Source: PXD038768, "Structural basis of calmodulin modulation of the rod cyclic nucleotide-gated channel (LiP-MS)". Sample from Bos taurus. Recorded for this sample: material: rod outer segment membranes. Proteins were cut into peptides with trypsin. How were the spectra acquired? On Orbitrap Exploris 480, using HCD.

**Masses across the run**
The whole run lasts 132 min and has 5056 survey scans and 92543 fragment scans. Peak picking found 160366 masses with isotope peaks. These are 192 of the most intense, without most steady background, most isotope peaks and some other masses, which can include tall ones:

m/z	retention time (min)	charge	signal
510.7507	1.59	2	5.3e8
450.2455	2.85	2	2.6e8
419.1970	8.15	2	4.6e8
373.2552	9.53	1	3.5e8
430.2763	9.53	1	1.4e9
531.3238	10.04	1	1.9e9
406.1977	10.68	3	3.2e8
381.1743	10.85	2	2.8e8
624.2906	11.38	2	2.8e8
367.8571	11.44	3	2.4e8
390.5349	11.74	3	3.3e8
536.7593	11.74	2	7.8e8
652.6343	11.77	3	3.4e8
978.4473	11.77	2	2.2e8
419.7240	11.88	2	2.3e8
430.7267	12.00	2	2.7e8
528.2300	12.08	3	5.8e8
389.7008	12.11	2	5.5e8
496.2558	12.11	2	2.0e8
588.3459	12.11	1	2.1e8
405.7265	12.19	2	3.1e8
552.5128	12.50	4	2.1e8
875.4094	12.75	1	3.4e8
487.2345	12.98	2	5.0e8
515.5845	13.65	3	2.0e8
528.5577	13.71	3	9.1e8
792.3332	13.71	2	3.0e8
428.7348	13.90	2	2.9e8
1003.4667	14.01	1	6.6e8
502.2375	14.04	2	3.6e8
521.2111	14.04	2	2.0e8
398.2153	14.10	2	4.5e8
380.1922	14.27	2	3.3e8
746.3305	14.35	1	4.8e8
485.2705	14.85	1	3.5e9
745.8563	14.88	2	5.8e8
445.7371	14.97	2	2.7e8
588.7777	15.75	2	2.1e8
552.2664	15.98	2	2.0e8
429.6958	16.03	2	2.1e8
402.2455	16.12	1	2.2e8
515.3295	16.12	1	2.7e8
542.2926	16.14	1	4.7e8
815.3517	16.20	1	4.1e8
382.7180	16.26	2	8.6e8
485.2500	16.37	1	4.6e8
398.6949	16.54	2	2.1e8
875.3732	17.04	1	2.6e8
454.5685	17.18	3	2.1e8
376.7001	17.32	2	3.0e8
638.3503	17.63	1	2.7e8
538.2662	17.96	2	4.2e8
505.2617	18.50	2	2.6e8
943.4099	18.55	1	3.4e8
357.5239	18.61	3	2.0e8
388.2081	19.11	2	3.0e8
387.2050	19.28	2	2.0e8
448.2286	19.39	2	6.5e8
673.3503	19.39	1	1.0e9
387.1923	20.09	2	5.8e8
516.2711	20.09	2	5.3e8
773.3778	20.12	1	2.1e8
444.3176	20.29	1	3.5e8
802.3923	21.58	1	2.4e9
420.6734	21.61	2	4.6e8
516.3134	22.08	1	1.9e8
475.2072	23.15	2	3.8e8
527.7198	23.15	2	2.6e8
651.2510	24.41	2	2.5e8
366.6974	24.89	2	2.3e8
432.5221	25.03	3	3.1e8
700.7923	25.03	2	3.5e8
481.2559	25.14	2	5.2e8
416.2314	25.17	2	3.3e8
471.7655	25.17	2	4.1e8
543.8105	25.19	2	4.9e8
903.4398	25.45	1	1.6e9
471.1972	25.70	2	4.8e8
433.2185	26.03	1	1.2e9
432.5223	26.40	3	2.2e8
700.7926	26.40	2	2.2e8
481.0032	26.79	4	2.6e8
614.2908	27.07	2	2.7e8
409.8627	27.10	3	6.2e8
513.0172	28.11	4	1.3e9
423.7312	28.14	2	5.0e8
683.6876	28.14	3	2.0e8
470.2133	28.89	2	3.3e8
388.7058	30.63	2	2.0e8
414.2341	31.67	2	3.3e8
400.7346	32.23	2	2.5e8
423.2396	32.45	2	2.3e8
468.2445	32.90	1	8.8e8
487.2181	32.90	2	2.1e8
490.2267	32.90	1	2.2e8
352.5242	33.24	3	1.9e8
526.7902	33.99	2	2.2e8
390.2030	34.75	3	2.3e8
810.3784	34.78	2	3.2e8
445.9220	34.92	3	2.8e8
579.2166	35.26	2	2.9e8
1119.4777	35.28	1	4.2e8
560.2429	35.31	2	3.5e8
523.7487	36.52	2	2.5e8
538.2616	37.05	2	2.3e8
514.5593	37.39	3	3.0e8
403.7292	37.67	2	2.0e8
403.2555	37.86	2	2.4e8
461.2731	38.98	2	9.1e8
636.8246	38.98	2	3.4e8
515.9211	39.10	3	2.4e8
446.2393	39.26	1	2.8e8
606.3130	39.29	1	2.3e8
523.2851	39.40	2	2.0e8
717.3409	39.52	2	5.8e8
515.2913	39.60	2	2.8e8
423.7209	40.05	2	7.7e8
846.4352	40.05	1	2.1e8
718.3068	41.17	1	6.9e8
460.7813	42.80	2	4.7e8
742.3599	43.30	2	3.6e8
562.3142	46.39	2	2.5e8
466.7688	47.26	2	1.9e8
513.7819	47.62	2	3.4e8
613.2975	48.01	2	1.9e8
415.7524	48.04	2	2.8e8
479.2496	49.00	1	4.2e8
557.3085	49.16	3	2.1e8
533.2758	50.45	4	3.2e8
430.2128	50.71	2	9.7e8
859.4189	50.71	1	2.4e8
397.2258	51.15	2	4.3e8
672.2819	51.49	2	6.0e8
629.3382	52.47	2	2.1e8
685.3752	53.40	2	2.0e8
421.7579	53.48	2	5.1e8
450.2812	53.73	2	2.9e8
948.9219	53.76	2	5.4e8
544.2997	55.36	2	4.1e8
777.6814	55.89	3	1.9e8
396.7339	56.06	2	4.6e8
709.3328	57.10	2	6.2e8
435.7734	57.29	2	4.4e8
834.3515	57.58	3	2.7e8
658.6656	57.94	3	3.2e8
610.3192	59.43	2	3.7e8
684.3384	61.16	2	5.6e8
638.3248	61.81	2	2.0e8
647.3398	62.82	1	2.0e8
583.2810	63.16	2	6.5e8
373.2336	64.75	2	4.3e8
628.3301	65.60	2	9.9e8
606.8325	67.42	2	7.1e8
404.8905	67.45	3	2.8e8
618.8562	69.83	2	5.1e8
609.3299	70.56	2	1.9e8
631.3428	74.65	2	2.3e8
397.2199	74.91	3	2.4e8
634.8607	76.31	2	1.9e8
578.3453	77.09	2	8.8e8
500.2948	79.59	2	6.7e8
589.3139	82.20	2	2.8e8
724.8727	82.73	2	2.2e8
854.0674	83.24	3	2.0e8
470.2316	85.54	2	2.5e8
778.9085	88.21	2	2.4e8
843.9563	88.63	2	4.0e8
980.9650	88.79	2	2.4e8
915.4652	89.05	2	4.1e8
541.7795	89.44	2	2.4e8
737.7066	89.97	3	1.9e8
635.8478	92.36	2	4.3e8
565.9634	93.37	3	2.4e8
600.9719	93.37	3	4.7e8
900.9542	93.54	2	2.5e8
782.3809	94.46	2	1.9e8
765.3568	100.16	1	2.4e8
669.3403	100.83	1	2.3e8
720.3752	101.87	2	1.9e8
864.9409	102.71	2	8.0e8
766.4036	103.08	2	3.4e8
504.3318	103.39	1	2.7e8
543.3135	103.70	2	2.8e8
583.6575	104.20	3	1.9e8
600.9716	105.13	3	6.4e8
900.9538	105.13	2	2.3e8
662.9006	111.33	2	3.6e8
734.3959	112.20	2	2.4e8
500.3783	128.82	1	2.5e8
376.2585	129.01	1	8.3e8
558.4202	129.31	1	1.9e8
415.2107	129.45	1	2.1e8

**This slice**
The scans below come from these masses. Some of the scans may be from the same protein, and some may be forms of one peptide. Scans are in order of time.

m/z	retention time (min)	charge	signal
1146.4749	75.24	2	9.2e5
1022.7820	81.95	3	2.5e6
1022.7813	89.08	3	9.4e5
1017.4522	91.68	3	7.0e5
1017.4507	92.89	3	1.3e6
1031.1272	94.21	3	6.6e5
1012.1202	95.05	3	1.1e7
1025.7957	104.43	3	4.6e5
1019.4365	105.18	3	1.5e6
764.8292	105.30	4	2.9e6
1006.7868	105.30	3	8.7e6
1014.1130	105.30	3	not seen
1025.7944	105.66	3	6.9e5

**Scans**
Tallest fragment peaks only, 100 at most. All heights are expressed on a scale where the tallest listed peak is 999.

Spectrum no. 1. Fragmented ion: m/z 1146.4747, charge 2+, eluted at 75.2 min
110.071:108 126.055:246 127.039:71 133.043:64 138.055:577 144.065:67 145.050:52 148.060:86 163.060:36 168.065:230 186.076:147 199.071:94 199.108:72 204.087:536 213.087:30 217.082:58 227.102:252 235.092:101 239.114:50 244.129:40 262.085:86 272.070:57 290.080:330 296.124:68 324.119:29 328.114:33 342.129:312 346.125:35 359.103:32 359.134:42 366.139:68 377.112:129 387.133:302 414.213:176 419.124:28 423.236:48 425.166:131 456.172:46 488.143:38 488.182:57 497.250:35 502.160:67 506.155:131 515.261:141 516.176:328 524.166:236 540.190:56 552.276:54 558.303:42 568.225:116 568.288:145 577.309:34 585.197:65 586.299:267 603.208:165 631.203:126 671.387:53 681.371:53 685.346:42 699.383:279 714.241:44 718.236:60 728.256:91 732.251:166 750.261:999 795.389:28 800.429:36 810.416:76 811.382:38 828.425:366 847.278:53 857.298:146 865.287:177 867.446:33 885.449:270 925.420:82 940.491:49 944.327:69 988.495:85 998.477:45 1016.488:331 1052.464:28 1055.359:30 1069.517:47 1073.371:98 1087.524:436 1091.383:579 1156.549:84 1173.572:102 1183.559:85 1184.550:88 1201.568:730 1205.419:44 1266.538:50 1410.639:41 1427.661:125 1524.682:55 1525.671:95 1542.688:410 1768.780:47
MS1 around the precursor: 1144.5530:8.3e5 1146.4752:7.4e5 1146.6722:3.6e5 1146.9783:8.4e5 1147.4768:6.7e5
Ranked matches:
* YLHTALEGMANPEDPEC[+57.0215]ESE, probability 99%
Labelled peaks:
110.071 → immonium H
133.043 → immonium C(cam)
148.060 → y1+
199.108 → int(PE-CO)
213.087 → int(DP)
217.082 → y2-H2O+
227.102 → int(PE)
235.092 → y2+
239.114 → int(HT)
262.085 → int(EC[+57.0215]-CO)
272.070 → int(EC[+57.0215]-H2O)
290.080 → int(EC[+57.0215])
324.119 → int(PED-H2O)
342.129 → int(PED)
346.125 → y3-H2O+
359.103 → int(C[+57.0215]ES-H2O)
377.112 → int(C[+57.0215]ES)
387.133 → int(PEC[+57.0215])
414.213 → b3+
419.124 → int(EC[+57.0215]E)
423.236 → int(LHTA)
456.172 → int(NPED)
497.250 → b4-H2O+
502.160 → int(DPEC[+57.0215])
506.155 → y4-H2O+
515.261 → b4+
516.176 → int(PEC[+57.0215]E)
524.166 → y4+
558.303 → a5+
568.225 → int(PEDPE)
568.288 → b5-H2O+
586.299 → b5+
603.208 → int(PEC[+57.0215]ES)
671.387 → a6+
681.371 → b6-H2O+
699.383 → b6+
728.256 → int(PEDPEC[+57.0215])
732.251 → y6-H2O+
750.261 → y6+
800.429 → a7+
810.416 → b7-H2O+
828.425 → b7+
847.278 → y7-H2O+
865.287 → y7+
885.449 → b8+
988.495 → a9+
998.477 → b9-H2O+
1016.488 → b9+
1069.517 → b10-H2O+
1073.371 → y9-H2O+
1087.524 → b10+
1091.383 → y9+
1173.572 → a11+
1183.559 → b11-H2O+
1184.550 → b11-NH3+
1201.568 → b11+
1205.419 → y10+
1410.639 → b13-NH3+
1427.661 → b13+
1524.682 → b14-H2O+
1525.671 → b14-NH3+
1542.688 → b14+
1768.780 → b16+

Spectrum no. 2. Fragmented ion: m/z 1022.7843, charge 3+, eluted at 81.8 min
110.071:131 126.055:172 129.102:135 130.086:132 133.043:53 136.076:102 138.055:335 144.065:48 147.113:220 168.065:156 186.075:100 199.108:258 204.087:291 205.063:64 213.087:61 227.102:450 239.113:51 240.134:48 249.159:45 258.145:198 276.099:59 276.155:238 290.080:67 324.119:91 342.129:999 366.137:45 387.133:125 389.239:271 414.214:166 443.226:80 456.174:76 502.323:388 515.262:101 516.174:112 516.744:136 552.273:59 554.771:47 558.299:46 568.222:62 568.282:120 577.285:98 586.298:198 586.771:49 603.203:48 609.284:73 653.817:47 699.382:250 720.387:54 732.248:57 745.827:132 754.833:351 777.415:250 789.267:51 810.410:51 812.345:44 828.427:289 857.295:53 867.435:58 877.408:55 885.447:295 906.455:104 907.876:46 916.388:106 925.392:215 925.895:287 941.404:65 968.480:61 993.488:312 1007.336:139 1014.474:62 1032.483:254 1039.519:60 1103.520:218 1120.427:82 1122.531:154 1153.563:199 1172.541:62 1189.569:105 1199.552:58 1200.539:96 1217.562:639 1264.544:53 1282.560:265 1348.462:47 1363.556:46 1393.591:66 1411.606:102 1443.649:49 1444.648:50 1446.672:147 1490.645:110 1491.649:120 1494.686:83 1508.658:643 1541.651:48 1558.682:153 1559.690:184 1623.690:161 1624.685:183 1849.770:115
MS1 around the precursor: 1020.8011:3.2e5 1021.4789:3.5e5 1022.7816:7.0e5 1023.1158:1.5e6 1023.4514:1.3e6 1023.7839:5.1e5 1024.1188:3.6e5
Relative to scan 1, this peptide measures about 774.40 Da heavier. Recurring here: that scan's b3+, b4+, b5+, b6+, b7+ and b8+.
Ranked matches:
* YLHTALEGM[+15.9949]ANPEDPEC[+57.0215]ESEGW[+31.9898]LLEK, probability 90%
Labelled peaks:
110.071 → immonium H
129.102 → y1-H2O+
130.086 → y1-NH3+
133.043 → immonium C(cam)
136.076 → immonium Y
147.113 → y1+
199.108 → int(PE-CO)
205.063 → int(GM[+15.9949])
213.087 → int(DP)
227.102 → int(PE)
239.113 → int(HT)
249.159 → a2+
258.145 → y2-H2O+
276.099 → int(GW[+31.9898])
276.155 → y2+
290.080 → int(EC[+57.0215])
324.119 → int(PED-H2O)
342.129 → int(PED)
387.133 → int(PEC[+57.0215])
389.239 → y3+
414.214 → b3+
443.226 → b8++
456.174 → int(NPED)
502.323 → y4+
515.262 → b4+
516.174 → int(PEC[+57.0215]E)
516.744 → b9++
558.299 → a5+
568.222 → int(PEDPE)
568.282 → b5-H2O+
586.298 → b5+
603.203 → int(PEC[+57.0215]ES)
609.284 → b11++
699.382 → b6+
720.387 → y5+
732.248 → int(PEC[+57.0215]ESE)
745.827 → y12-H2O++
754.833 → y12++
777.415 → y6+
810.410 → b7-H2O+
812.345 → y13++
828.427 → b7+
867.435 → b8-H2O+
885.447 → b8+
906.455 → y7+
916.388 → y15-H2O++
925.392 → y15++
925.895 → y15++ 13C
968.480 → b9-CH4SO+
993.488 → y8+
1014.474 → b9-H2O+
1032.483 → b9+
1039.519 → b10-CH4SO+
1103.520 → b10+
1122.531 → y9+
1153.563 → b11-CH4SO+
1189.569 → a11+
1199.552 → b11-H2O+
1200.539 → b11-NH3+
1217.562 → b11+
1264.544 → y10-H2O+
1282.560 → y10+
1393.591 → y11-H2O+
1411.606 → y11+
1443.649 → b13+
1444.648 → b13+ 13C
1490.645 → y12-H2O+
1491.649 → y12-H2O+ 13C
1494.686 → b14-CH4SO+
1508.658 → y12+
1541.651 → b14-NH3+
1558.682 → b14+
1559.690 → b14+ 13C
1623.690 → y13+
1624.685 → y13+ 13C
1849.770 → y15+

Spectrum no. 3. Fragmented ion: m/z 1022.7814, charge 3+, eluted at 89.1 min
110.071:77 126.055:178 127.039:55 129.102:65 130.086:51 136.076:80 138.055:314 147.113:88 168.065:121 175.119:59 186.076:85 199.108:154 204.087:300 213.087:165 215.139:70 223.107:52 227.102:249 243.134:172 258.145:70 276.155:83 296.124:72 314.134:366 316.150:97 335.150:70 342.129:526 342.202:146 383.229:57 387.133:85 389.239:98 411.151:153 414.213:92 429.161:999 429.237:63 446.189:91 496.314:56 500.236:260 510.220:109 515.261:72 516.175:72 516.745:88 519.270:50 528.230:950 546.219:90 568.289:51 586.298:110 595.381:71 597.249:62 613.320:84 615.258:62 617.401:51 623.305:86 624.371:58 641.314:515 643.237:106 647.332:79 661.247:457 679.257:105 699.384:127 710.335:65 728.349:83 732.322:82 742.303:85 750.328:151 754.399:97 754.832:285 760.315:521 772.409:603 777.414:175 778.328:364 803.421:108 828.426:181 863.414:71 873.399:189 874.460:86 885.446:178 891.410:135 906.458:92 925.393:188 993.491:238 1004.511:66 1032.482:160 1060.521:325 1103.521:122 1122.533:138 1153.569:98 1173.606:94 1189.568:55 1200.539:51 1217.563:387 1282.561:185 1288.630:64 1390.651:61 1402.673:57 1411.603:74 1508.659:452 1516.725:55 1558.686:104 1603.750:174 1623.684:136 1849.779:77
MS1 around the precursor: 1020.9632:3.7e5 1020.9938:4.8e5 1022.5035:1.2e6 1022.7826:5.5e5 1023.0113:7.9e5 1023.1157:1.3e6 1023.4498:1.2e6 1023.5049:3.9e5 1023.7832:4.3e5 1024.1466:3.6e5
Same precursor as scan 2, but 7 min later. The peaks in common include that scan's y9+, y10+, y11+, y12+, y12++, y13+, y15+ and y15++.
Ranked matches:
* YLHTALEGM[+15.9949]ANPEDPEC[+57.0215]ESEGW[+31.9898]LLEK, probability 85%
Labelled peaks:
110.071 → immonium H
129.102 → y1-H2O+
130.086 → y1-NH3+
136.076 → immonium Y
147.113 → y1+
258.145 → y2-H2O+
276.155 → y2+
342.129 → int(PED)
387.133 → int(PEC[+57.0215])
389.239 → y3+
414.213 → b3+
515.261 → b4+
516.175 → int(PEC[+57.0215]E)
516.745 → b9++
568.289 → b5-H2O+
586.298 → b5+
699.384 → b6+
754.832 → y12++
777.414 → y6+
828.426 → b7+
885.446 → b8+
906.458 → y7+
925.393 → y15++
993.491 → y8+
1032.482 → b9+
1103.521 → b10+
1122.533 → y9+
1153.569 → b11-CH4SO+
1189.568 → a11+
1200.539 → b11-NH3+
1217.563 → b11+
1282.561 → y10+
1411.603 → y11+
1508.659 → y12+
1558.686 → b14+
1623.684 → y13+
1849.779 → y15+

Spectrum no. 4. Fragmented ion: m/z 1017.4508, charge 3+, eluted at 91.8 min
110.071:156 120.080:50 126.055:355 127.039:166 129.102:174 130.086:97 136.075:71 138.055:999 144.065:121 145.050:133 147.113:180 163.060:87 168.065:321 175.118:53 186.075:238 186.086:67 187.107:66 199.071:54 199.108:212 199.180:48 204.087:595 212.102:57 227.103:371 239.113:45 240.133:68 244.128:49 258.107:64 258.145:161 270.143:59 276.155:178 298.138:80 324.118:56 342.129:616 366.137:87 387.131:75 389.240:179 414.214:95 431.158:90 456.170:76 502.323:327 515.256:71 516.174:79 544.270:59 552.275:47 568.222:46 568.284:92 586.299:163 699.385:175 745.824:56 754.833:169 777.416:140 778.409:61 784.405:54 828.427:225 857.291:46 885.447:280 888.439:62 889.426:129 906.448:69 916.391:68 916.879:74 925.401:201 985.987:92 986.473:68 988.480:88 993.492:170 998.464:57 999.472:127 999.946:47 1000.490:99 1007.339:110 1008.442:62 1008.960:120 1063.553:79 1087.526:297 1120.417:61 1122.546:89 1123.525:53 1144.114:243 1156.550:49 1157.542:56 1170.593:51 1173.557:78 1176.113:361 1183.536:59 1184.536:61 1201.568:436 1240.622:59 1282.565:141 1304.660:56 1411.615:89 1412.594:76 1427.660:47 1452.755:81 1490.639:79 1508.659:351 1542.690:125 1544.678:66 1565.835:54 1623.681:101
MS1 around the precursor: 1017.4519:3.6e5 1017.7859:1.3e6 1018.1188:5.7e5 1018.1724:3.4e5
Against scan 3, the neutral mass is about 15.99 Da lighter. Shared peaks include that scan's y7+, y8+, y10+, y11+, y12+, y12++, y13+ and y15++. Moved by the same mass: that scan's b10+ to 1087.526, b11+ to 1201.568, b14+ to 1542.690.
Ranked matches:
* YLHTALEGMANPEDPEC[+57.0215]ESEGW[+31.9898]LLEK, probability 90%
Labelled peaks:
110.071 → immonium H
129.102 → y1-H2O+
130.086 → y1-NH3+
136.075 → immonium Y
147.113 → y1+
186.086 → int(AN)
199.108 → int(PE-CO)
212.102 → int(NP)
227.103 → int(PE)
239.113 → int(HT)
258.145 → y2-H2O+
276.155 → y2+
324.118 → int(PED-H2O)
342.129 → int(PED)
387.131 → int(PEC[+57.0215])
389.240 → y3+
414.214 → b3+
456.170 → int(NPED)
502.323 → y4+
515.256 → b4+
516.174 → int(PEC[+57.0215]E)
544.270 → b10++
568.222 → int(PEDPE)
568.284 → b5-H2O+
586.299 → b5+
699.385 → b6+
745.824 → y12-H2O++
754.833 → y12++
777.416 → y6+
828.427 → b7+
885.447 → b8+
888.439 → y7-H2O+
889.426 → y7-NH3+
906.448 → y7+
916.391 → y15-H2O++
916.879 → y15-NH3++
925.401 → y15++
993.492 → y8+
1087.526 → b10+
1184.536 → b11-NH3+
1201.568 → b11+
1282.565 → y10+
1411.615 → y11+
1427.660 → b13+
1490.639 → y12-H2O+
1508.659 → y12+
1542.690 → b14+
1623.681 → y13+

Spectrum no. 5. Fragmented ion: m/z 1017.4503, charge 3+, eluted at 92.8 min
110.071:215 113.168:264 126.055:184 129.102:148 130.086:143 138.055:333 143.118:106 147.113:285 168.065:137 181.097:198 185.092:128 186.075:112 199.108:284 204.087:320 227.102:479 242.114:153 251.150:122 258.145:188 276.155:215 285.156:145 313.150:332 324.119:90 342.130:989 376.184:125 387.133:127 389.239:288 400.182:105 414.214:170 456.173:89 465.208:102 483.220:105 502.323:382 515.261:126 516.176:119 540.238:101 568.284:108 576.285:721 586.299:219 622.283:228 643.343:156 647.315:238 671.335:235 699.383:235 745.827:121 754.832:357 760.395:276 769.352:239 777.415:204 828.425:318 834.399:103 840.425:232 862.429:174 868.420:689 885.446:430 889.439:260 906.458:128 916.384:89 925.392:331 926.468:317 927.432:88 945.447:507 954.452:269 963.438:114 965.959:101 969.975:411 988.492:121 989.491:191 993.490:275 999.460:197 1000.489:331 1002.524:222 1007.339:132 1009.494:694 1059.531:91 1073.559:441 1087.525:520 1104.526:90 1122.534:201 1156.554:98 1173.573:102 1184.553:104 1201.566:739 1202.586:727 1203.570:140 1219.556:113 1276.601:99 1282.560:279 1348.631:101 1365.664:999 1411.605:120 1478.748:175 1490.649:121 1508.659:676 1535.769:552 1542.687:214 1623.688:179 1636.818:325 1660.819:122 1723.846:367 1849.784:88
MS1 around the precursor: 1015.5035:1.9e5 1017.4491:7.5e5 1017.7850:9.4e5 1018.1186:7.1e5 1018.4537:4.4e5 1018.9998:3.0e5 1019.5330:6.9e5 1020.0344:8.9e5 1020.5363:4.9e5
Same precursor as scan 4. Recurring here: scan 4's y7+, y8+, y10+, y11+, y12+, y12++, y13+ and y15++.
Ranked matches:
* YLHTALEGMANPEDPEC[+57.0215]ESEGW[+31.9898]LLEK, probability 90%
Labelled peaks:
110.071 → immonium H
129.102 → y1-H2O+
130.086 → y1-NH3+
147.113 → y1+
258.145 → y2-H2O+
276.155 → y2+
324.119 → int(PED-H2O)
342.130 → int(PED)
387.133 → int(PEC[+57.0215])
389.239 → y3+
414.214 → b3+
456.173 → int(NPED)
502.323 → y4+
515.261 → b4+
516.176 → int(PEC[+57.0215]E)
568.284 → b5-H2O+
586.299 → b5+
699.383 → b6+
745.827 → y12-H2O++
754.832 → y12++
760.395 → y6-NH3+
777.415 → y6+
828.425 → b7+
885.446 → b8+
889.439 → y7-NH3+
906.458 → y7+
916.384 → y15-H2O++
925.392 → y15++
993.490 → y8+
1059.531 → a10+
1087.525 → b10+
1104.526 → y9-H2O+
1122.534 → y9+
1173.573 → a11+
1201.566 → b11+
1282.560 → y10+
1411.605 → y11+
1490.649 → y12-H2O+
1508.659 → y12+
1542.687 → b14+
1623.688 → y13+
1849.784 → y15+

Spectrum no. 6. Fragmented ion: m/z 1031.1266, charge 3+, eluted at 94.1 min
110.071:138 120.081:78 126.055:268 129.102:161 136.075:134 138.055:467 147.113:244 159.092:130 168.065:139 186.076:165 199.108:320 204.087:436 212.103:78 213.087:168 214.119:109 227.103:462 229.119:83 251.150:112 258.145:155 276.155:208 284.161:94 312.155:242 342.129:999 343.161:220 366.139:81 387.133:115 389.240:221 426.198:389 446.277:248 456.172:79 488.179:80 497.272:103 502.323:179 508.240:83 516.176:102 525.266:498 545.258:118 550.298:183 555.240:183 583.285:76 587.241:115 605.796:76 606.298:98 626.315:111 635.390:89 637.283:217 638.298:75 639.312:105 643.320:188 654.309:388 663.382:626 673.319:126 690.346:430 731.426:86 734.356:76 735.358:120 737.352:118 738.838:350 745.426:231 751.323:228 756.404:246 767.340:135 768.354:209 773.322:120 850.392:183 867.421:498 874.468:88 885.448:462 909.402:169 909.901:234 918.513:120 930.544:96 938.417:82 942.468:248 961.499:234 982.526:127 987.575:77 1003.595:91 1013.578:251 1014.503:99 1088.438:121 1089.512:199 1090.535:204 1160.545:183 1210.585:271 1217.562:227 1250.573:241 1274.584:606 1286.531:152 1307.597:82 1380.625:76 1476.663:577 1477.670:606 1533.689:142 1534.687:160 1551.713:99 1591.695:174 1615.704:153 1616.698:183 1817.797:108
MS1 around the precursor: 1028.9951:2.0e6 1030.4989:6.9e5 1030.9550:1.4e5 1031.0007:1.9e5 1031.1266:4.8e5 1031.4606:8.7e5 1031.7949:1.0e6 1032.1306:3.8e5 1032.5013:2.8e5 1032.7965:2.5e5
Compared with scan 2, the neutral mass is about 25.03 Da heavier. Recurring here: scan 2's y1+, y2+, y3+ and y4+. Shifted by that mass: that scan's y5+ to 745.426 (y6+ here).
Ranked matches:
* YLH[+57.0215]TALEGM[+15.9949]ANPEDPEC[+57.0215]ESEGWLLEK, probability 60%
* [+57.0215]-YLHTALEGM[+15.9949]ANPEDPEC[+57.0215]ESEGWLLEK, probability 5%
The peaks do not settle the modification site.
Labelled peaks (top candidate):
110.071 → immonium H
129.102 → y1-H2O+
136.075 → immonium Y
147.113 → y1+
159.092 → immonium W
258.145 → y2-H2O+
276.155 → y2+
342.129 → int(PED)
387.133 → int(PEC[+57.0215])
389.240 → y3+
456.172 → int(NPED)
502.323 → y4+
516.176 → int(PEC[+57.0215]E)
545.258 → b9++
643.320 → b5+
738.838 → y12++
745.426 → y6+
756.404 → b6+
874.468 → y7+
885.448 → b7+
909.402 → y15++
909.901 → y15++ 13C
942.468 → b8+
961.499 → y8+
1089.512 → b9+
1090.535 → y9+
1160.545 → b10+
1210.585 → b11-CH4SO+
1250.573 → y10+
1274.584 → b11+
1286.531 → b22-H2O++
1476.663 → y12+
1477.670 → y12+ 13C
1551.713 → b14-CH4SO+
1591.695 → y13+
1615.704 → b14+
1616.698 → b14+ 13C
1817.797 → y15+

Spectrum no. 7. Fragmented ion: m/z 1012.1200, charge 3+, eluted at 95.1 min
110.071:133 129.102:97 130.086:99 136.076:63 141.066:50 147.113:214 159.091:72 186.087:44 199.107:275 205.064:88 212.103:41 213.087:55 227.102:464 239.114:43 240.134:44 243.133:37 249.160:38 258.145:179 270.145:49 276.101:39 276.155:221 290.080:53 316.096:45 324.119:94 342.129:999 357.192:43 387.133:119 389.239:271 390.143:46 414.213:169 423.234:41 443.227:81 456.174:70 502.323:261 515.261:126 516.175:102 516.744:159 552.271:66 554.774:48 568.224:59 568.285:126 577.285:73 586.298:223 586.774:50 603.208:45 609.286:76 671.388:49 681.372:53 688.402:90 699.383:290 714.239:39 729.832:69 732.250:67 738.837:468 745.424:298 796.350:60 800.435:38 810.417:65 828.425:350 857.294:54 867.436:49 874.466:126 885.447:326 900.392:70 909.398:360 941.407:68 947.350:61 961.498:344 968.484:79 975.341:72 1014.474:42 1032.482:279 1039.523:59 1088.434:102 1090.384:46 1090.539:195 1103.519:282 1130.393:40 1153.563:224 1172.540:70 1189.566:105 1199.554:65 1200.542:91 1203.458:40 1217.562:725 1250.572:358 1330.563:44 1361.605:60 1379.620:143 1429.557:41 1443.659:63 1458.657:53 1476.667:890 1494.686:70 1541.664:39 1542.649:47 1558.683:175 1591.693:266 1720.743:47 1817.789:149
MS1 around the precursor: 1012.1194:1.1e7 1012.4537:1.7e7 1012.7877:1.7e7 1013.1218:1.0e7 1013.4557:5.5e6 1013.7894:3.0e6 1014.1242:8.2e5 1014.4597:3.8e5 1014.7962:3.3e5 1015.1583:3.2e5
Against scan 3, this peptide measures about 31.98 Da lighter. Shared peaks include scan 3's b9+, b9++, b10+, b11+, b14+, y1+, y2+ and y3+. Shifted by that mass: scan 3's y6+ to 745.424, y7+ to 874.466, y8+ to 961.498, y9+ to 1090.539, y10+ to 1250.572.
Ranked matches:
* YLHTALEGM[+15.9949]ANPEDPEC[+57.0215]ESEGWLLEK, probability 99%
Labelled peaks:
110.071 → immonium H
129.102 → y1-H2O+
130.086 → y1-NH3+
136.076 → immonium Y
147.113 → y1+
159.091 → immonium W
186.087 → int(AN)
199.107 → int(PE-CO)
205.064 → int(GM[+15.9949])
212.103 → int(NP)
213.087 → int(DP)
227.102 → int(PE)
239.114 → int(HT)
243.133 → int(LE)
249.160 → a2+
258.145 → y2-H2O+
276.101 → int(GM[+15.9949]A)
276.155 → y2+
290.080 → int(EC[+57.0215])
324.119 → int(PED-H2O)
342.129 → int(PED)
357.192 → int(GWL)
387.133 → int(PEC[+57.0215])
389.239 → y3+
390.143 → int(GM[+15.9949]AN)
414.213 → b3+
423.234 → int(LHTA)
443.227 → b8++
456.174 → int(NPED)
502.323 → y4+
515.261 → b4+
516.175 → int(PEC[+57.0215]E)
516.744 → b9++
568.224 → int(PEDPE)
568.285 → b5-H2O+
586.298 → b5+
603.208 → int(PEC[+57.0215]ES)
609.286 → b11++
671.388 → a6+
681.372 → b6-H2O+
688.402 → y5+
699.383 → b6+
729.832 → y12-H2O++
732.250 → int(PEC[+57.0215]ESE)
738.837 → y12++
745.424 → y6+
796.350 → y13++
800.435 → a7+
810.417 → b7-H2O+
828.425 → b7+
867.436 → b8-H2O+
874.466 → y7+
885.447 → b8+
900.392 → y15-H2O++
909.398 → y15++
961.498 → y8+
968.484 → b9-CH4SO+
1014.474 → b9-H2O+
1032.482 → b9+
1039.523 → b10-CH4SO+
1090.539 → y9+
1103.519 → b10+
1153.563 → b11-CH4SO+
1189.566 → a11+
1199.554 → b11-H2O+
1200.542 → b11-NH3+
1217.562 → b11+
1250.572 → y10+
1361.605 → y11-H2O+
1379.620 → y11+
1443.659 → b13+
1458.657 → y12-H2O+
1476.667 → y12+
1494.686 → b14-CH4SO+
1541.664 → b14-NH3+
1558.683 → b14+
1591.693 → y13+
1720.743 → y14+
1817.789 → y15+

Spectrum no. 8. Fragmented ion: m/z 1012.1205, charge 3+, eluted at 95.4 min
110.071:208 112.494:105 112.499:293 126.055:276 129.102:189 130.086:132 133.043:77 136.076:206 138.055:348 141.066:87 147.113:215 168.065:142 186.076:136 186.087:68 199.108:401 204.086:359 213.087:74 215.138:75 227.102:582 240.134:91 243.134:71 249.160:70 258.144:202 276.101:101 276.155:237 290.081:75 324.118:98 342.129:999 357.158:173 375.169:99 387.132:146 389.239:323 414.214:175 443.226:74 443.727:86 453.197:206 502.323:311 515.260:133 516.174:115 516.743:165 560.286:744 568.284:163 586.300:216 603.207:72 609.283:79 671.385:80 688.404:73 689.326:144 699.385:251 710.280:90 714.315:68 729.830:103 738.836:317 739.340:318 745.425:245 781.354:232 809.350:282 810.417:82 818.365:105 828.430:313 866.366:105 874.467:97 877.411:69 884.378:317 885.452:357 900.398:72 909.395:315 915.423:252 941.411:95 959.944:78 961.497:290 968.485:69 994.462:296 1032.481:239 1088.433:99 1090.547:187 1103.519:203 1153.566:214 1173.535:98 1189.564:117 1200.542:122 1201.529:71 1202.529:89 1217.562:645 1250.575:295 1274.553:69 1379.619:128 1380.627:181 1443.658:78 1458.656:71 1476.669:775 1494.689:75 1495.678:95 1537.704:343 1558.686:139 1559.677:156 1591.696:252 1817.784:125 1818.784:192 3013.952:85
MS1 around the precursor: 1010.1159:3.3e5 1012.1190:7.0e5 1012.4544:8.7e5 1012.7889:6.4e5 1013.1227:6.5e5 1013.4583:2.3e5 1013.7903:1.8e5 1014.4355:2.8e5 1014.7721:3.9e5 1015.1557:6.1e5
The same precursor as scan 7 and at about the same time. The peaks in common include scan 7's y9+, y10+, y11+, y12+, y12++, y13+, y15+ and y15++.
Ranked matches:
* YLHTALEGM[+15.9949]ANPEDPEC[+57.0215]ESEGWLLEK, probability 99%
Labelled peaks:
110.071 → immonium H
129.102 → y1-H2O+
130.086 → y1-NH3+
133.043 → immonium C(cam)
136.076 → immonium Y
147.113 → y1+
186.087 → int(AN)
199.108 → int(PE-CO)
213.087 → int(DP)
215.138 → int(LE-CO)
227.102 → int(PE)
243.134 → int(LE)
249.160 → a2+
258.144 → y2-H2O+
276.101 → int(GM[+15.9949]A)
276.155 → y2+
290.081 → int(EC[+57.0215])
324.118 → int(PED-H2O)
342.129 → int(PED)
387.132 → int(PEC[+57.0215])
389.239 → y3+
414.214 → b3+
443.226 → b8++
502.323 → y4+
515.260 → b4+
516.174 → int(PEC[+57.0215]E)
516.743 → b9++
568.284 → b5-H2O+
586.300 → b5+
603.207 → int(PEC[+57.0215]ES)
609.283 → b11++
671.385 → y5-NH3+
688.404 → y5+
699.385 → b6+
729.830 → y12-H2O++
738.836 → y12++
739.340 → y12++ 13C
745.425 → y6+
810.417 → b7-H2O+
828.430 → b7+
874.467 → y7+
884.378 → b16-NH3++
885.452 → b8+
900.398 → y15-H2O++
909.395 → y15++
961.497 → y8+
968.485 → b9-CH4SO+
1032.481 → b9+
1090.547 → y9+
1103.519 → b10+
1153.566 → b11-CH4SO+
1189.564 → a11+
1200.542 → b11-NH3+
1217.562 → b11+
1250.575 → y10+
1379.619 → y11+
1380.627 → y11+ 13C
1443.658 → b13+
1458.656 → y12-H2O+
1476.669 → y12+
1494.689 → b14-CH4SO+
1558.686 → b14+
1559.677 → b14+ 13C
1591.696 → y13+
1817.784 → y15+
1818.784 → y15+ 13C

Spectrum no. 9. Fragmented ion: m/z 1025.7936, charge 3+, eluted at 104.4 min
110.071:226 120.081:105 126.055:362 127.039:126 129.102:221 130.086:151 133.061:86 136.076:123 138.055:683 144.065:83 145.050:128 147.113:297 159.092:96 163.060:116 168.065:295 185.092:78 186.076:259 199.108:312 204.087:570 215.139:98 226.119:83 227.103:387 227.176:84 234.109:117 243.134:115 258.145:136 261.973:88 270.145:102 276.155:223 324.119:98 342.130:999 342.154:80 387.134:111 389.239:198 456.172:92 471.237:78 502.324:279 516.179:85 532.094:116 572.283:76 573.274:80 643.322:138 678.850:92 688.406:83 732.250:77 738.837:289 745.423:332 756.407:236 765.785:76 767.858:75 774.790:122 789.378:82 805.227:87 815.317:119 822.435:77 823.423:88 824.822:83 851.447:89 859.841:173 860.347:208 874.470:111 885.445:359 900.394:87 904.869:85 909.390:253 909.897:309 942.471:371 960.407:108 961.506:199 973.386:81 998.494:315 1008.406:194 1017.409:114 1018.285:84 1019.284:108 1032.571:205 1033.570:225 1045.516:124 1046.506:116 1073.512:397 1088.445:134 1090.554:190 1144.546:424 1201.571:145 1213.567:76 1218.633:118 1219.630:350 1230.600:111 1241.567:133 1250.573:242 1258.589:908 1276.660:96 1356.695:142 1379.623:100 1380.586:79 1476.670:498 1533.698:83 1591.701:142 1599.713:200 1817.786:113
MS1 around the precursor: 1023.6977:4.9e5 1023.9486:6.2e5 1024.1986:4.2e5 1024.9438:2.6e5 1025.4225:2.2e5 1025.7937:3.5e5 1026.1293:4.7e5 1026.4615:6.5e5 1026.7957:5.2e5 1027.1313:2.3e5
Against scan 4, this peptide measures about 25.03 Da heavier. Recurring here: that scan's y1+, y2+, y3+ and y4+.
Ranked matches:
* YLH[+57.0215]TALEGMANPEDPEC[+57.0215]ESEGWLLEK, probability 55%
* [+57.0215]-YLHTALEGMANPEDPEC[+57.0215]ESEGWLLEK, probability 15%
The peaks do not settle the modification site.
Labelled peaks (top candidate):
110.071 → immonium H
129.102 → y1-H2O+
130.086 → y1-NH3+
136.076 → immonium Y
147.113 → y1+
159.092 → immonium W
199.108 → int(PE-CO)
215.139 → int(LE-CO)
227.103 → int(PE)
227.176 → int(LL)
243.134 → int(LE)
258.145 → y2-H2O+
276.155 → y2+
324.119 → int(PED-H2O)
342.130 → int(PED)
387.134 → int(PEC[+57.0215])
389.239 → y3+
456.172 → int(NPED)
471.237 → b3+
502.324 → y4+
516.179 → int(PEC[+57.0215]E)
572.283 → b4+
643.322 → b5+
688.406 → y5+
732.250 → int(PEC[+57.0215]ESE)
738.837 → y12++
745.423 → y6+
756.407 → b6+
874.470 → y7+
885.445 → b7+
900.394 → y15-H2O++
909.390 → y15++
909.897 → y15++ 13C
942.471 → b8+
961.506 → y8+
1045.516 → a9+
1073.512 → b9+
1090.554 → y9+
1144.546 → b10+
1230.600 → a11+
1241.567 → b11-NH3+
1250.573 → y10+
1258.589 → b11+
1379.623 → y11+
1476.670 → y12+
1591.701 → y13+
1599.713 → b14+
1817.786 → y15+

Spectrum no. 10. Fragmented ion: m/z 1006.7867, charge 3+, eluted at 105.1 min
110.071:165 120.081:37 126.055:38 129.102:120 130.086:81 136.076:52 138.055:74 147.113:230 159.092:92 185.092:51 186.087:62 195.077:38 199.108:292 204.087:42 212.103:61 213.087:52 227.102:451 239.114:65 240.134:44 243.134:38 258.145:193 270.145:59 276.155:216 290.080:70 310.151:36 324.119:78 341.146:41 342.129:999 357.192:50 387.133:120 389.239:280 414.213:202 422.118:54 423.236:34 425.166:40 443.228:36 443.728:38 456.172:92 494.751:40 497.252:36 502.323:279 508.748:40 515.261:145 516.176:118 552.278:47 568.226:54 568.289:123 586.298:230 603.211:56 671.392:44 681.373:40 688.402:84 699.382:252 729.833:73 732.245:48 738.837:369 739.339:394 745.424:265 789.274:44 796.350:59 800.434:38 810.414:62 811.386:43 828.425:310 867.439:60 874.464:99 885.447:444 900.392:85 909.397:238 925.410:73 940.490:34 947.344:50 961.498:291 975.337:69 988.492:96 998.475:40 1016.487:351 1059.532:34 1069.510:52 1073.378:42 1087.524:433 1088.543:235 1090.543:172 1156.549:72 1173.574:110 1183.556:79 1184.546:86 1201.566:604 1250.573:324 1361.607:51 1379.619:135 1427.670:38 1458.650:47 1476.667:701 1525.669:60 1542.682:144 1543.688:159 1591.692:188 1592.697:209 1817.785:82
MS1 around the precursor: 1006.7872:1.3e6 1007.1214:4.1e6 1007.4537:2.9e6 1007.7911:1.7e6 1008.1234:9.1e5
Against scan 7, the neutral mass is about 16.00 Da lighter. Recurring here: scan 7's y10+, y11+, y12+, y12++, y13+, y13++, y15+ and y15++. Shifted by that mass, divided by the ion's charge: scan 7's b9+ to 1016.487, b9++ to 508.748, b10+ to 1087.524, b11+ to 1201.566, b13+ to 1427.670.
Ranked matches:
* YLHTALEGMANPEDPEC[+57.0215]ESEGWLLEK, probability 99%
Labelled peaks:
110.071 → immonium H
129.102 → y1-H2O+
130.086 → y1-NH3+
136.076 → immonium Y
147.113 → y1+
159.092 → immonium W
185.092 → int(DP-CO)
186.087 → int(AN)
199.108 → int(PE-CO)
212.103 → int(NP)
213.087 → int(DP)
227.102 → int(PE)
239.114 → int(HT)
243.134 → int(LE)
258.145 → y2-H2O+
276.155 → y2+
290.080 → int(EC[+57.0215])
310.151 → int(HTA)
324.119 → int(PED-H2O)
341.146 → int(NPE)
342.129 → int(PED)
357.192 → int(GWL)
387.133 → int(PEC[+57.0215])
389.239 → y3+
414.213 → b3+
423.236 → int(LHTA)
443.228 → b8++
443.728 → b8++ 13C
456.172 → int(NPED)
497.252 → b4-H2O+
502.323 → y4+
508.748 → b9++
515.261 → b4+
516.176 → int(PEC[+57.0215]E)
568.226 → int(PEDPE)
568.289 → b5-H2O+
586.298 → b5+
603.211 → int(PEC[+57.0215]ES)
671.392 → a6+
681.373 → b6-H2O+
688.402 → y5+
699.382 → b6+
729.833 → y12-H2O++
732.245 → int(PEC[+57.0215]ESE)
738.837 → y12++
739.339 → y12++ 13C
745.424 → y6+
796.350 → y13++
800.434 → a7+
810.414 → b7-H2O+
828.425 → b7+
867.439 → b8-H2O+
874.464 → y7+
885.447 → b8+
900.392 → y15-H2O++
909.397 → y15++
961.498 → y8+
988.492 → a9+
998.475 → b9-H2O+
1016.487 → b9+
1059.532 → a10+
1069.510 → b10-H2O+
1087.524 → b10+
1090.543 → y9+
1173.574 → a11+
1183.556 → b11-H2O+
1184.546 → b11-NH3+
1201.566 → b11+
1250.573 → y10+
1361.607 → y11-H2O+
1379.619 → y11+
1427.670 → b13+
1458.650 → y12-H2O+
1476.667 → y12+
1525.669 → b14-NH3+
1542.682 → b14+
1543.688 → b14+ 13C
1591.692 → y13+
1592.697 → y13+ 13C
1817.785 → y15+

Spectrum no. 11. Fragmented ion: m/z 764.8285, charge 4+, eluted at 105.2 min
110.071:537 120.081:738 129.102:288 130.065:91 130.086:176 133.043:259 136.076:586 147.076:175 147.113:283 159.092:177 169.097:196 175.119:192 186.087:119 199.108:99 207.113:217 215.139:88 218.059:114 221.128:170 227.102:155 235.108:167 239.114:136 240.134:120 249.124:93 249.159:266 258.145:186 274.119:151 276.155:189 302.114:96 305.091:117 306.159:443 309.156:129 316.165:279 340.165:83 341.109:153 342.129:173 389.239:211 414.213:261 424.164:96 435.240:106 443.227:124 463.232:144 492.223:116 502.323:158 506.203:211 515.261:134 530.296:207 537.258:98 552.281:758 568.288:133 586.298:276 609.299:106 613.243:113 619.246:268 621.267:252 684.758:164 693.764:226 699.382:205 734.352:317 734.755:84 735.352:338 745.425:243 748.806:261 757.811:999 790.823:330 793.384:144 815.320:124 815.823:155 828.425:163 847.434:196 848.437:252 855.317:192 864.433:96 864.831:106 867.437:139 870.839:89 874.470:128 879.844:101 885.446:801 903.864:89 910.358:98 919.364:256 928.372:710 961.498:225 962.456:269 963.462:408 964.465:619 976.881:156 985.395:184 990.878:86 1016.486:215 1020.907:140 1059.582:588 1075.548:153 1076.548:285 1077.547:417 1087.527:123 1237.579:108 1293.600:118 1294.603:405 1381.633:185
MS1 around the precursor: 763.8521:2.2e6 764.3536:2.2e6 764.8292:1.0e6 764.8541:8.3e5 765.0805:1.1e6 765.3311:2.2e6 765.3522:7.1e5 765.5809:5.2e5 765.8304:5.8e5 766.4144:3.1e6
Relative to scan 10, the neutral mass is about 37.95 Da heavier. Recurring here: scan 10's b10+, y1+, y2+, y3+, y4+, y6+, y7+ and y8+. Moved by the same mass, divided by the ion's charge: that scan's y12++ to 757.811, y13++ to 815.320, y15++ to 928.372.
Ranked matches:
* YLHTALEGMANPEDPEC[+57.0215]ESEGWLLEK, carrying a calcium ion in place of two protons (+37.947 Da) at an undetermined site, probability 90%
Labelled peaks:
110.071 → immonium H
129.102 → y1-H2O+
130.086 → y1-NH3+
133.043 → immonium C(cam)
136.076 → immonium Y
147.113 → y1+
159.092 → immonium W
249.159 → a2+
258.145 → y2-H2O+
276.155 → y2+
342.129 → int(PED)
389.239 → y3+
414.213 → b3+
443.227 → b8++
502.323 → y4+
515.261 → b4+
537.258 → y9-NH3++
568.288 → b5-H2O+
586.298 → b5+
699.382 → b6+
745.425 → y6+
748.806 → y12-H2O++
757.811 → y12++
815.320 → y13++
815.823 → y13++ 13C
828.425 → b7+
867.437 → b8-H2O+
870.839 → y14-H2O++
874.470 → y7+
879.844 → y14++
885.446 → b8+
903.864 → b16++
919.364 → y15-H2O++
928.372 → y15++
961.498 → y8+
976.881 → y16-NH3++
985.395 → y16++
1016.486 → b9+
1020.907 → y17++
1087.527 → b10+

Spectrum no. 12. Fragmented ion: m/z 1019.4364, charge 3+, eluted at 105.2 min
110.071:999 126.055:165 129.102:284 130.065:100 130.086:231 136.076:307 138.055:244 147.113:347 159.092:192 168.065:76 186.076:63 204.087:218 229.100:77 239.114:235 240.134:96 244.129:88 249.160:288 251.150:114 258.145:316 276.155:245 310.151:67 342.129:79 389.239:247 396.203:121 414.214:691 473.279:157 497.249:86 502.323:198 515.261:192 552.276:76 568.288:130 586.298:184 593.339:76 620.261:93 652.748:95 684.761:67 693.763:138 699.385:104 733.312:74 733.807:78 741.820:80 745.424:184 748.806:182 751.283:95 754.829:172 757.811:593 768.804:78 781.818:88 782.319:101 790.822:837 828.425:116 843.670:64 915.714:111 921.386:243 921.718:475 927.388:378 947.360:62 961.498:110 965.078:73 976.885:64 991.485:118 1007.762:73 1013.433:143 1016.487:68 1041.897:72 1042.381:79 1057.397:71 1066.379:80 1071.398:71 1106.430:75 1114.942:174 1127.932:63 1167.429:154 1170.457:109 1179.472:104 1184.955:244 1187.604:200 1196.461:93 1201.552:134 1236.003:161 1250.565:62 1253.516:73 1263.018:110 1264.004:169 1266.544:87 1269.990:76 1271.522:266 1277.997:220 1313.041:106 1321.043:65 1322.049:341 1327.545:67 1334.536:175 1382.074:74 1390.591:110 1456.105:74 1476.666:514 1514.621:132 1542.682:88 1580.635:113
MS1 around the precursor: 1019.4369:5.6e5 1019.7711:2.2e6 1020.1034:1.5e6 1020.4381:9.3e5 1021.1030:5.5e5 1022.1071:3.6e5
The same neutral mass as scan 11, in a different charge state and at about the same time. A modification may sit on another residue here, which would move the fragments between the two sites. Recurring here: that scan's b7+, b9+, y1+, y2+, y3+, y4+, y6+ and y8+.
Ranked matches:
* YLHTALEGMANPEDPEC[+57.0215]ESEGWLLEK with a calcium ion in place of two protons (+37.947 Da); the site is not settled, probability 90%
Labelled peaks:
110.071 → immonium H
129.102 → y1-H2O+
130.086 → y1-NH3+
136.076 → immonium Y
147.113 → y1+
159.092 → immonium W
239.114 → int(HT)
249.160 → a2+
251.150 → int(LH)
258.145 → y2-H2O+
276.155 → y2+
310.151 → int(HTA)
342.129 → int(DPE)
389.239 → y3+
396.203 → b3-H2O+
414.214 → b3+
497.249 → b4-H2O+
502.323 → y4+
515.261 → b4+
568.288 → b5-H2O+
586.298 → b5+
699.385 → b6+
733.312 → b13++
733.807 → b13++ 13C
745.424 → y6+
781.818 → b14-H2O++
782.319 → b14-H2O++ 13C
790.822 → b14++
828.425 → b7+
927.388 → y24+++
961.498 → y8+
965.078 → y25+++
976.885 → y16-NH3++
1013.433 → prec-H2O+++
1016.487 → b9+
1106.430 → y19-NH3++
1114.942 → y19++
1170.457 → y20-H2O++
1179.472 → y20++
1184.955 → b21++
1236.003 → y21++
1250.565 → y10+
1263.018 → y22-NH3++
1271.522 → y22++
1277.997 → b22++
1313.041 → y23-H2O++
1322.049 → y23++
1334.536 → b23++
1382.074 → b24-H2O++
1476.666 → y12+
1580.635 → b14+

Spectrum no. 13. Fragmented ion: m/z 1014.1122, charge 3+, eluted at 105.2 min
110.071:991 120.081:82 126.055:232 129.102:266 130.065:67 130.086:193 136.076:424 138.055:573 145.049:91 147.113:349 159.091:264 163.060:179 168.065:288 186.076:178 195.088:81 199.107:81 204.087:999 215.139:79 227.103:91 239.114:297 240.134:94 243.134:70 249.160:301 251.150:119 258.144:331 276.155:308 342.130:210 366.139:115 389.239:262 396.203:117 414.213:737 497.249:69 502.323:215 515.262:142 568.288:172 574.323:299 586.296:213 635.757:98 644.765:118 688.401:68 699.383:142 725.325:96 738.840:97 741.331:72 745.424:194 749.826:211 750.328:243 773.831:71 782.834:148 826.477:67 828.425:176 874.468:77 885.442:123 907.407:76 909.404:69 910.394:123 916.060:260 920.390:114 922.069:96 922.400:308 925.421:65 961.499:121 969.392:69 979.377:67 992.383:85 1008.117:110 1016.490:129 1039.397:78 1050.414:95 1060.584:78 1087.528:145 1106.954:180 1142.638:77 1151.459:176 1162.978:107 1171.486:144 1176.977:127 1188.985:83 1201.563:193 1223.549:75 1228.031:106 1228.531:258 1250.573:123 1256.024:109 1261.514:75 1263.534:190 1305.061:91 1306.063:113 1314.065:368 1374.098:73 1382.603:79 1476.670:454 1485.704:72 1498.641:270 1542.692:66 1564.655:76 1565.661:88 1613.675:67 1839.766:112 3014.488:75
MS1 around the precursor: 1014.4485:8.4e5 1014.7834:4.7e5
Compared with scan 10, this peptide measures about 21.98 Da heavier. Shared peaks include that scan's y4+, y5+, y6+, y7+, y8+, y10+, y12+ and y12++. Moved by the same mass, divided by the ion's charge: scan 10's b14+ to 1564.655, y15+ to 1839.766, y15++ to 920.390.
Ranked matches:
* YLHTALEGMANPEDPEC[+57.0215]ESEGWLLEK and a sodium ion in place of a proton (+21.982 Da), position not fixed by the fragments, probability 90%
Labelled peaks:
110.071 → immonium H
129.102 → y1-H2O+
130.086 → y1-NH3+
136.076 → immonium Y
147.113 → y1+
159.091 → immonium W
199.107 → int(PE-CO)
215.139 → int(LE-CO)
227.103 → int(PE)
239.114 → int(HT)
243.134 → int(LE)
249.160 → a2+
251.150 → int(LH)
258.144 → y2-H2O+
276.155 → y2+
342.130 → int(DPE)
389.239 → y3+
396.203 → b3-H2O+
414.213 → b3+
497.249 → b4-H2O+
502.323 → y4+
515.262 → b4+
568.288 → b5-H2O+
586.296 → b5+
688.401 → y5+
699.383 → b6+
725.325 → b13++
738.840 → y12++
745.424 → y6+
773.831 → b14-H2O++
782.834 → b14++
828.425 → b7+
874.468 → y7+
885.442 → b8+
920.390 → y15++
922.069 → y24+++
922.400 → y24+++ 13C
961.499 → y8+
1008.117 → prec-H2O+++
1016.490 → b9+
1087.528 → b10+
1106.954 → y19++
1162.978 → y20-NH3++
1171.486 → y20++
1176.977 → b21++
1201.563 → b11+
1228.031 → y21++
1228.531 → y21++ 13C
1250.573 → y10+
1261.514 → b22-NH3++
1263.534 → y22++
1305.061 → y23-H2O++
1314.065 → y23++
1374.098 → b24-H2O++
1382.603 → y24++
1476.670 → y12+
1564.655 → b14+
1565.661 → b14+ 13C
1839.766 → y15+

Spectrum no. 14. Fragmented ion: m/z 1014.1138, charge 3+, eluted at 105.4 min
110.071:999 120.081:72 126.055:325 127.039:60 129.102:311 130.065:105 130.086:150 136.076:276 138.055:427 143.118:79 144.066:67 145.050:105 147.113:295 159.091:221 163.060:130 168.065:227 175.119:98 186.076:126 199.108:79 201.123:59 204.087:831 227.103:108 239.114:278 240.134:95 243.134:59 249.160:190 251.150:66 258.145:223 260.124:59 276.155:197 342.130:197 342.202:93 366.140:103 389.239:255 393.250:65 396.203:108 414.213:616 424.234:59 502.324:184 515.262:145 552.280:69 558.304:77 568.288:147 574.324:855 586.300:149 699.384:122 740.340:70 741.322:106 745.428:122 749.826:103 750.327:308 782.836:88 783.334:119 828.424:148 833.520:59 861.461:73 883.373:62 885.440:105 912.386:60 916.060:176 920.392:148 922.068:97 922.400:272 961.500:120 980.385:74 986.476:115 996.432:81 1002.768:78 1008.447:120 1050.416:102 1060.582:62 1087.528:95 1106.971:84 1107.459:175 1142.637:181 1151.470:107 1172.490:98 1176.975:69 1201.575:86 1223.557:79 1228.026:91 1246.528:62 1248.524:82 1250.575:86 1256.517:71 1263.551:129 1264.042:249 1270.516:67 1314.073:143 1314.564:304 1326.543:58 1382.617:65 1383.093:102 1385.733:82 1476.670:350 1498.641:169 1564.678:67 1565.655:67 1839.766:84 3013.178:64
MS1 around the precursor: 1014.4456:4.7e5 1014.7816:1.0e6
The same precursor as scan 13 and at about the same time. Recurring here: that scan's y15+, y15++, y19++, y21++, y22++, y23++, y24++ and y24+++.
Ranked matches:
* YLHTALEGMANPEDPEC[+57.0215]ESEGWLLEK, carrying a sodium ion in place of a proton (+21.982 Da) at an undetermined site, probability 90%
Labelled peaks:
110.071 → immonium H
129.102 → y1-H2O+
130.086 → y1-NH3+
136.076 → immonium Y
147.113 → y1+
159.091 → immonium W
199.108 → int(PE-CO)
227.103 → int(PE)
239.114 → int(HT)
243.134 → int(LE)
249.160 → a2+
251.150 → int(LH)
258.145 → y2-H2O+
276.155 → y2+
342.130 → int(DPE)
389.239 → y3+
396.203 → b3-H2O+
414.213 → b3+
502.324 → y4+
515.262 → b4+
558.304 → a5+
568.288 → b5-H2O+
586.300 → b5+
699.384 → b6+
745.428 → y6+
782.836 → b14++
783.334 → b14++ 13C
828.424 → b7+
885.440 → b8+
920.392 → y15++
922.068 → y24+++
922.400 → y24+++ 13C
961.500 → y8+
1008.447 → prec-NH3+++
1087.528 → b10+
1106.971 → y19++
1176.975 → b21++
1201.575 → b11+
1228.026 → y21++
1250.575 → y10+
1263.551 → y22++
1264.042 → y22++ 13C
1314.073 → y23++
1314.564 → y23++ 13C
1326.543 → b23++
1382.617 → y24++
1383.093 → b24++
1476.670 → y12+
1564.678 → b14+
1839.766 → y15+

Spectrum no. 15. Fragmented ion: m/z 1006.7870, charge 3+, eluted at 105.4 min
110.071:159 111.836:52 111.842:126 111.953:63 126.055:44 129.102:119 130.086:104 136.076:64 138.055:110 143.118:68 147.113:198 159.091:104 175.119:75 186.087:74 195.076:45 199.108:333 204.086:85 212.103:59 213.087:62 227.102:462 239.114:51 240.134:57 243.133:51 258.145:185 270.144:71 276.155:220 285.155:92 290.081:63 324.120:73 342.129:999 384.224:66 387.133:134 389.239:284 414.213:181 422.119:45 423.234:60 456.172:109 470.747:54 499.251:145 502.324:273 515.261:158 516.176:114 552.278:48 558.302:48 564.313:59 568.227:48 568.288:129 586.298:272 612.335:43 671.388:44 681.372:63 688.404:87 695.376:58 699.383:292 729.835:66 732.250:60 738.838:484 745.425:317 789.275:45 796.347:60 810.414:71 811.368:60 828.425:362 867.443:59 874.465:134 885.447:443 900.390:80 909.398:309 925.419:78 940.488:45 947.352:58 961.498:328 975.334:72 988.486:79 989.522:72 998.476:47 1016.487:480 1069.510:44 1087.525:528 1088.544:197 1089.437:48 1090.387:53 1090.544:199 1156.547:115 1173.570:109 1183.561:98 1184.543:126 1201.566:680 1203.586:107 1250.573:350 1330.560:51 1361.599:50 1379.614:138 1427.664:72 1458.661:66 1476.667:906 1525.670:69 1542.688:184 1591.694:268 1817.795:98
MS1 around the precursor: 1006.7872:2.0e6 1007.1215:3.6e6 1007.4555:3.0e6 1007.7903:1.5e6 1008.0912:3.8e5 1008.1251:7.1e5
The same precursor as scan 10 and at about the same time. Shared peaks include scan 10's y10+, y11+, y12+, y12++, y13+, y13++, y15+ and y15++.
Ranked matches:
* YLHTALEGMANPEDPEC[+57.0215]ESEGWLLEK, probability 99%
Labelled peaks:
110.071 → immonium H
129.102 → y1-H2O+
130.086 → y1-NH3+
136.076 → immonium Y
147.113 → y1+
159.091 → immonium W
186.087 → int(AN)
199.108 → int(PE-CO)
212.103 → int(NP)
213.087 → int(DP)
227.102 → int(PE)
239.114 → int(HT)
243.133 → int(LE)
258.145 → y2-H2O+
276.155 → y2+
290.081 → int(EC[+57.0215])
324.120 → int(PED-H2O)
342.129 → int(PED)
387.133 → int(PEC[+57.0215])
389.239 → y3+
414.213 → b3+
423.234 → int(LHTA)
456.172 → int(NPED)
502.324 → y4+
515.261 → b4+
516.176 → int(PEC[+57.0215]E)
558.302 → a5+
568.227 → int(PEDPE)
568.288 → b5-H2O+
586.298 → b5+
671.388 → a6+
681.372 → b6-H2O+
688.404 → y5+
699.383 → b6+
729.835 → y12-H2O++
732.250 → int(PEC[+57.0215]ESE)
738.838 → y12++
745.425 → y6+
796.347 → y13++
810.414 → b7-H2O+
811.368 → b15-H2O++
828.425 → b7+
867.443 → b8-H2O+
874.465 → y7+
885.447 → b8+
900.390 → y15-H2O++
909.398 → y15++
961.498 → y8+
988.486 → a9+
998.476 → b9-H2O+
1016.487 → b9+
1069.510 → b10-H2O+
1087.525 → b10+
1090.544 → y9+
1173.570 → a11+
1183.561 → b11-H2O+
1184.543 → b11-NH3+
1201.566 → b11+
1250.573 → y10+
1361.599 → y11-H2O+
1379.614 → y11+
1427.664 → b13+
1458.661 → y12-H2O+
1476.667 → y12+
1525.670 → b14-NH3+
1542.688 → b14+
1591.694 → y13+
1817.795 → y15+

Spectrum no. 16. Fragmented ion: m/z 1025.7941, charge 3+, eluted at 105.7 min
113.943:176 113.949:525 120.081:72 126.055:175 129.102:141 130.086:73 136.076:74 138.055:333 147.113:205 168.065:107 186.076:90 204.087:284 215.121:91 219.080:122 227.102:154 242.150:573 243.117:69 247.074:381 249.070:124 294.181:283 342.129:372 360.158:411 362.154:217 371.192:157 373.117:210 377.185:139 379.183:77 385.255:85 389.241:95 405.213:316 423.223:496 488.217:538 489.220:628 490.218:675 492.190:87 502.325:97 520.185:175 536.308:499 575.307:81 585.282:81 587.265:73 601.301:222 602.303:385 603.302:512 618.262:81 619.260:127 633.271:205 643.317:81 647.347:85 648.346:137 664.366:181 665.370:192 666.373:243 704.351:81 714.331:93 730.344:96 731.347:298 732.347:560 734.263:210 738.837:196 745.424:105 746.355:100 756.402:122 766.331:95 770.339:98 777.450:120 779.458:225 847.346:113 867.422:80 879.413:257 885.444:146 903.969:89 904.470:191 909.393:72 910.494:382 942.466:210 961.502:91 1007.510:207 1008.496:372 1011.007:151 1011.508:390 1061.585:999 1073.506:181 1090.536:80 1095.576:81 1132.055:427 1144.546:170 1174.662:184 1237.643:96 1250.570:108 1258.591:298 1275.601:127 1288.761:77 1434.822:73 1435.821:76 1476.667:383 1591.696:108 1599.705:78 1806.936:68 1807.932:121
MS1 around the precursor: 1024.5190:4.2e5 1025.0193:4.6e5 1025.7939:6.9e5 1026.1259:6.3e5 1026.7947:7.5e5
Ranked matches:
* YLH[+57.0215]TALEGMANPEDPEC[+57.0215]ESEGWLLEK, probability 30%
Labelled peaks:
129.102 → y1-H2O+
130.086 → y1-NH3+
136.076 → immonium Y
147.113 → y1+
389.241 → y3+
502.325 → y4+
643.317 → b5+
738.837 → y12++
745.424 → y6+
756.402 → b6+
885.444 → b7+
909.393 → y15++
942.466 → b8+
961.502 → y8+
1073.506 → b9+
1090.536 → y9+
1144.546 → b10+
1250.570 → y10+
1258.591 → b11+
1476.667 → y12+
1591.696 → y13+
1599.705 → b14+

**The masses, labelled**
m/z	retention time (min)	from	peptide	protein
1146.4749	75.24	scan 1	YLHTALEGMANPEDPEC[+57.0215]ESE	PRPH2
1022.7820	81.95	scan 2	YLHTALEGM[+15.9949]ANPEDPEC[+57.0215]ESEGW[+31.9898]LLEK	PRPH2
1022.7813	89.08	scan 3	YLHTALEGM[+15.9949]ANPEDPEC[+57.0215]ESEGW[+31.9898]LLEK	PRPH2
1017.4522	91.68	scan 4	YLHTALEGMANPEDPEC[+57.0215]ESEGW[+31.9898]LLEK	PRPH2
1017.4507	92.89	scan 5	YLHTALEGMANPEDPEC[+57.0215]ESEGW[+31.9898]LLEK	PRPH2
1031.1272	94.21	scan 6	YLH[+57.0215]TALEGM[+15.9949]ANPEDPEC[+57.0215]ESEGWLLEK (uncertain)	PRPH2, if the peptide is right
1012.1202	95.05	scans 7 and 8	YLHTALEGM[+15.9949]ANPEDPEC[+57.0215]ESEGWLLEK	PRPH2
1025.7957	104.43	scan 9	YLH[+57.0215]TALEGMANPEDPEC[+57.0215]ESEGWLLEK (uncertain)	PRPH2, if the peptide is right
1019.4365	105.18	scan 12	YLHTALEGMANPEDPEC[+57.0215]ESEGWLLEK and a calcium ion in place of two protons (+37.947 Da), position not fixed by the fragments	PRPH2
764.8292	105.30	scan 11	YLHTALEGMANPEDPEC[+57.0215]ESEGWLLEK, carrying a calcium ion in place of two protons (+37.947 Da) at an undetermined site	PRPH2
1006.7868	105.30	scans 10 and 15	YLHTALEGMANPEDPEC[+57.0215]ESEGWLLEK	PRPH2
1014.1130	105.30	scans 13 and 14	YLHTALEGMANPEDPEC[+57.0215]ESEGWLLEK + a sodium ion in place of a proton (+21.982 Da) (site open)	PRPH2
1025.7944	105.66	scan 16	YLH[+57.0215]TALEGMANPEDPEC[+57.0215]ESEGWLLEK (only a guess)	PRPH2, if the peptide is right

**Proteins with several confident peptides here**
- Scans 1, 2, 3, 4, 5, 7, 8, 10, 11, 12, 13, 14 and 15: 2 peptides of Peripherin-2 (PRPH2, P17810). These scans cover residues 285-310 of its 346 residues. Scans 6, 9 and 16 may belong here too.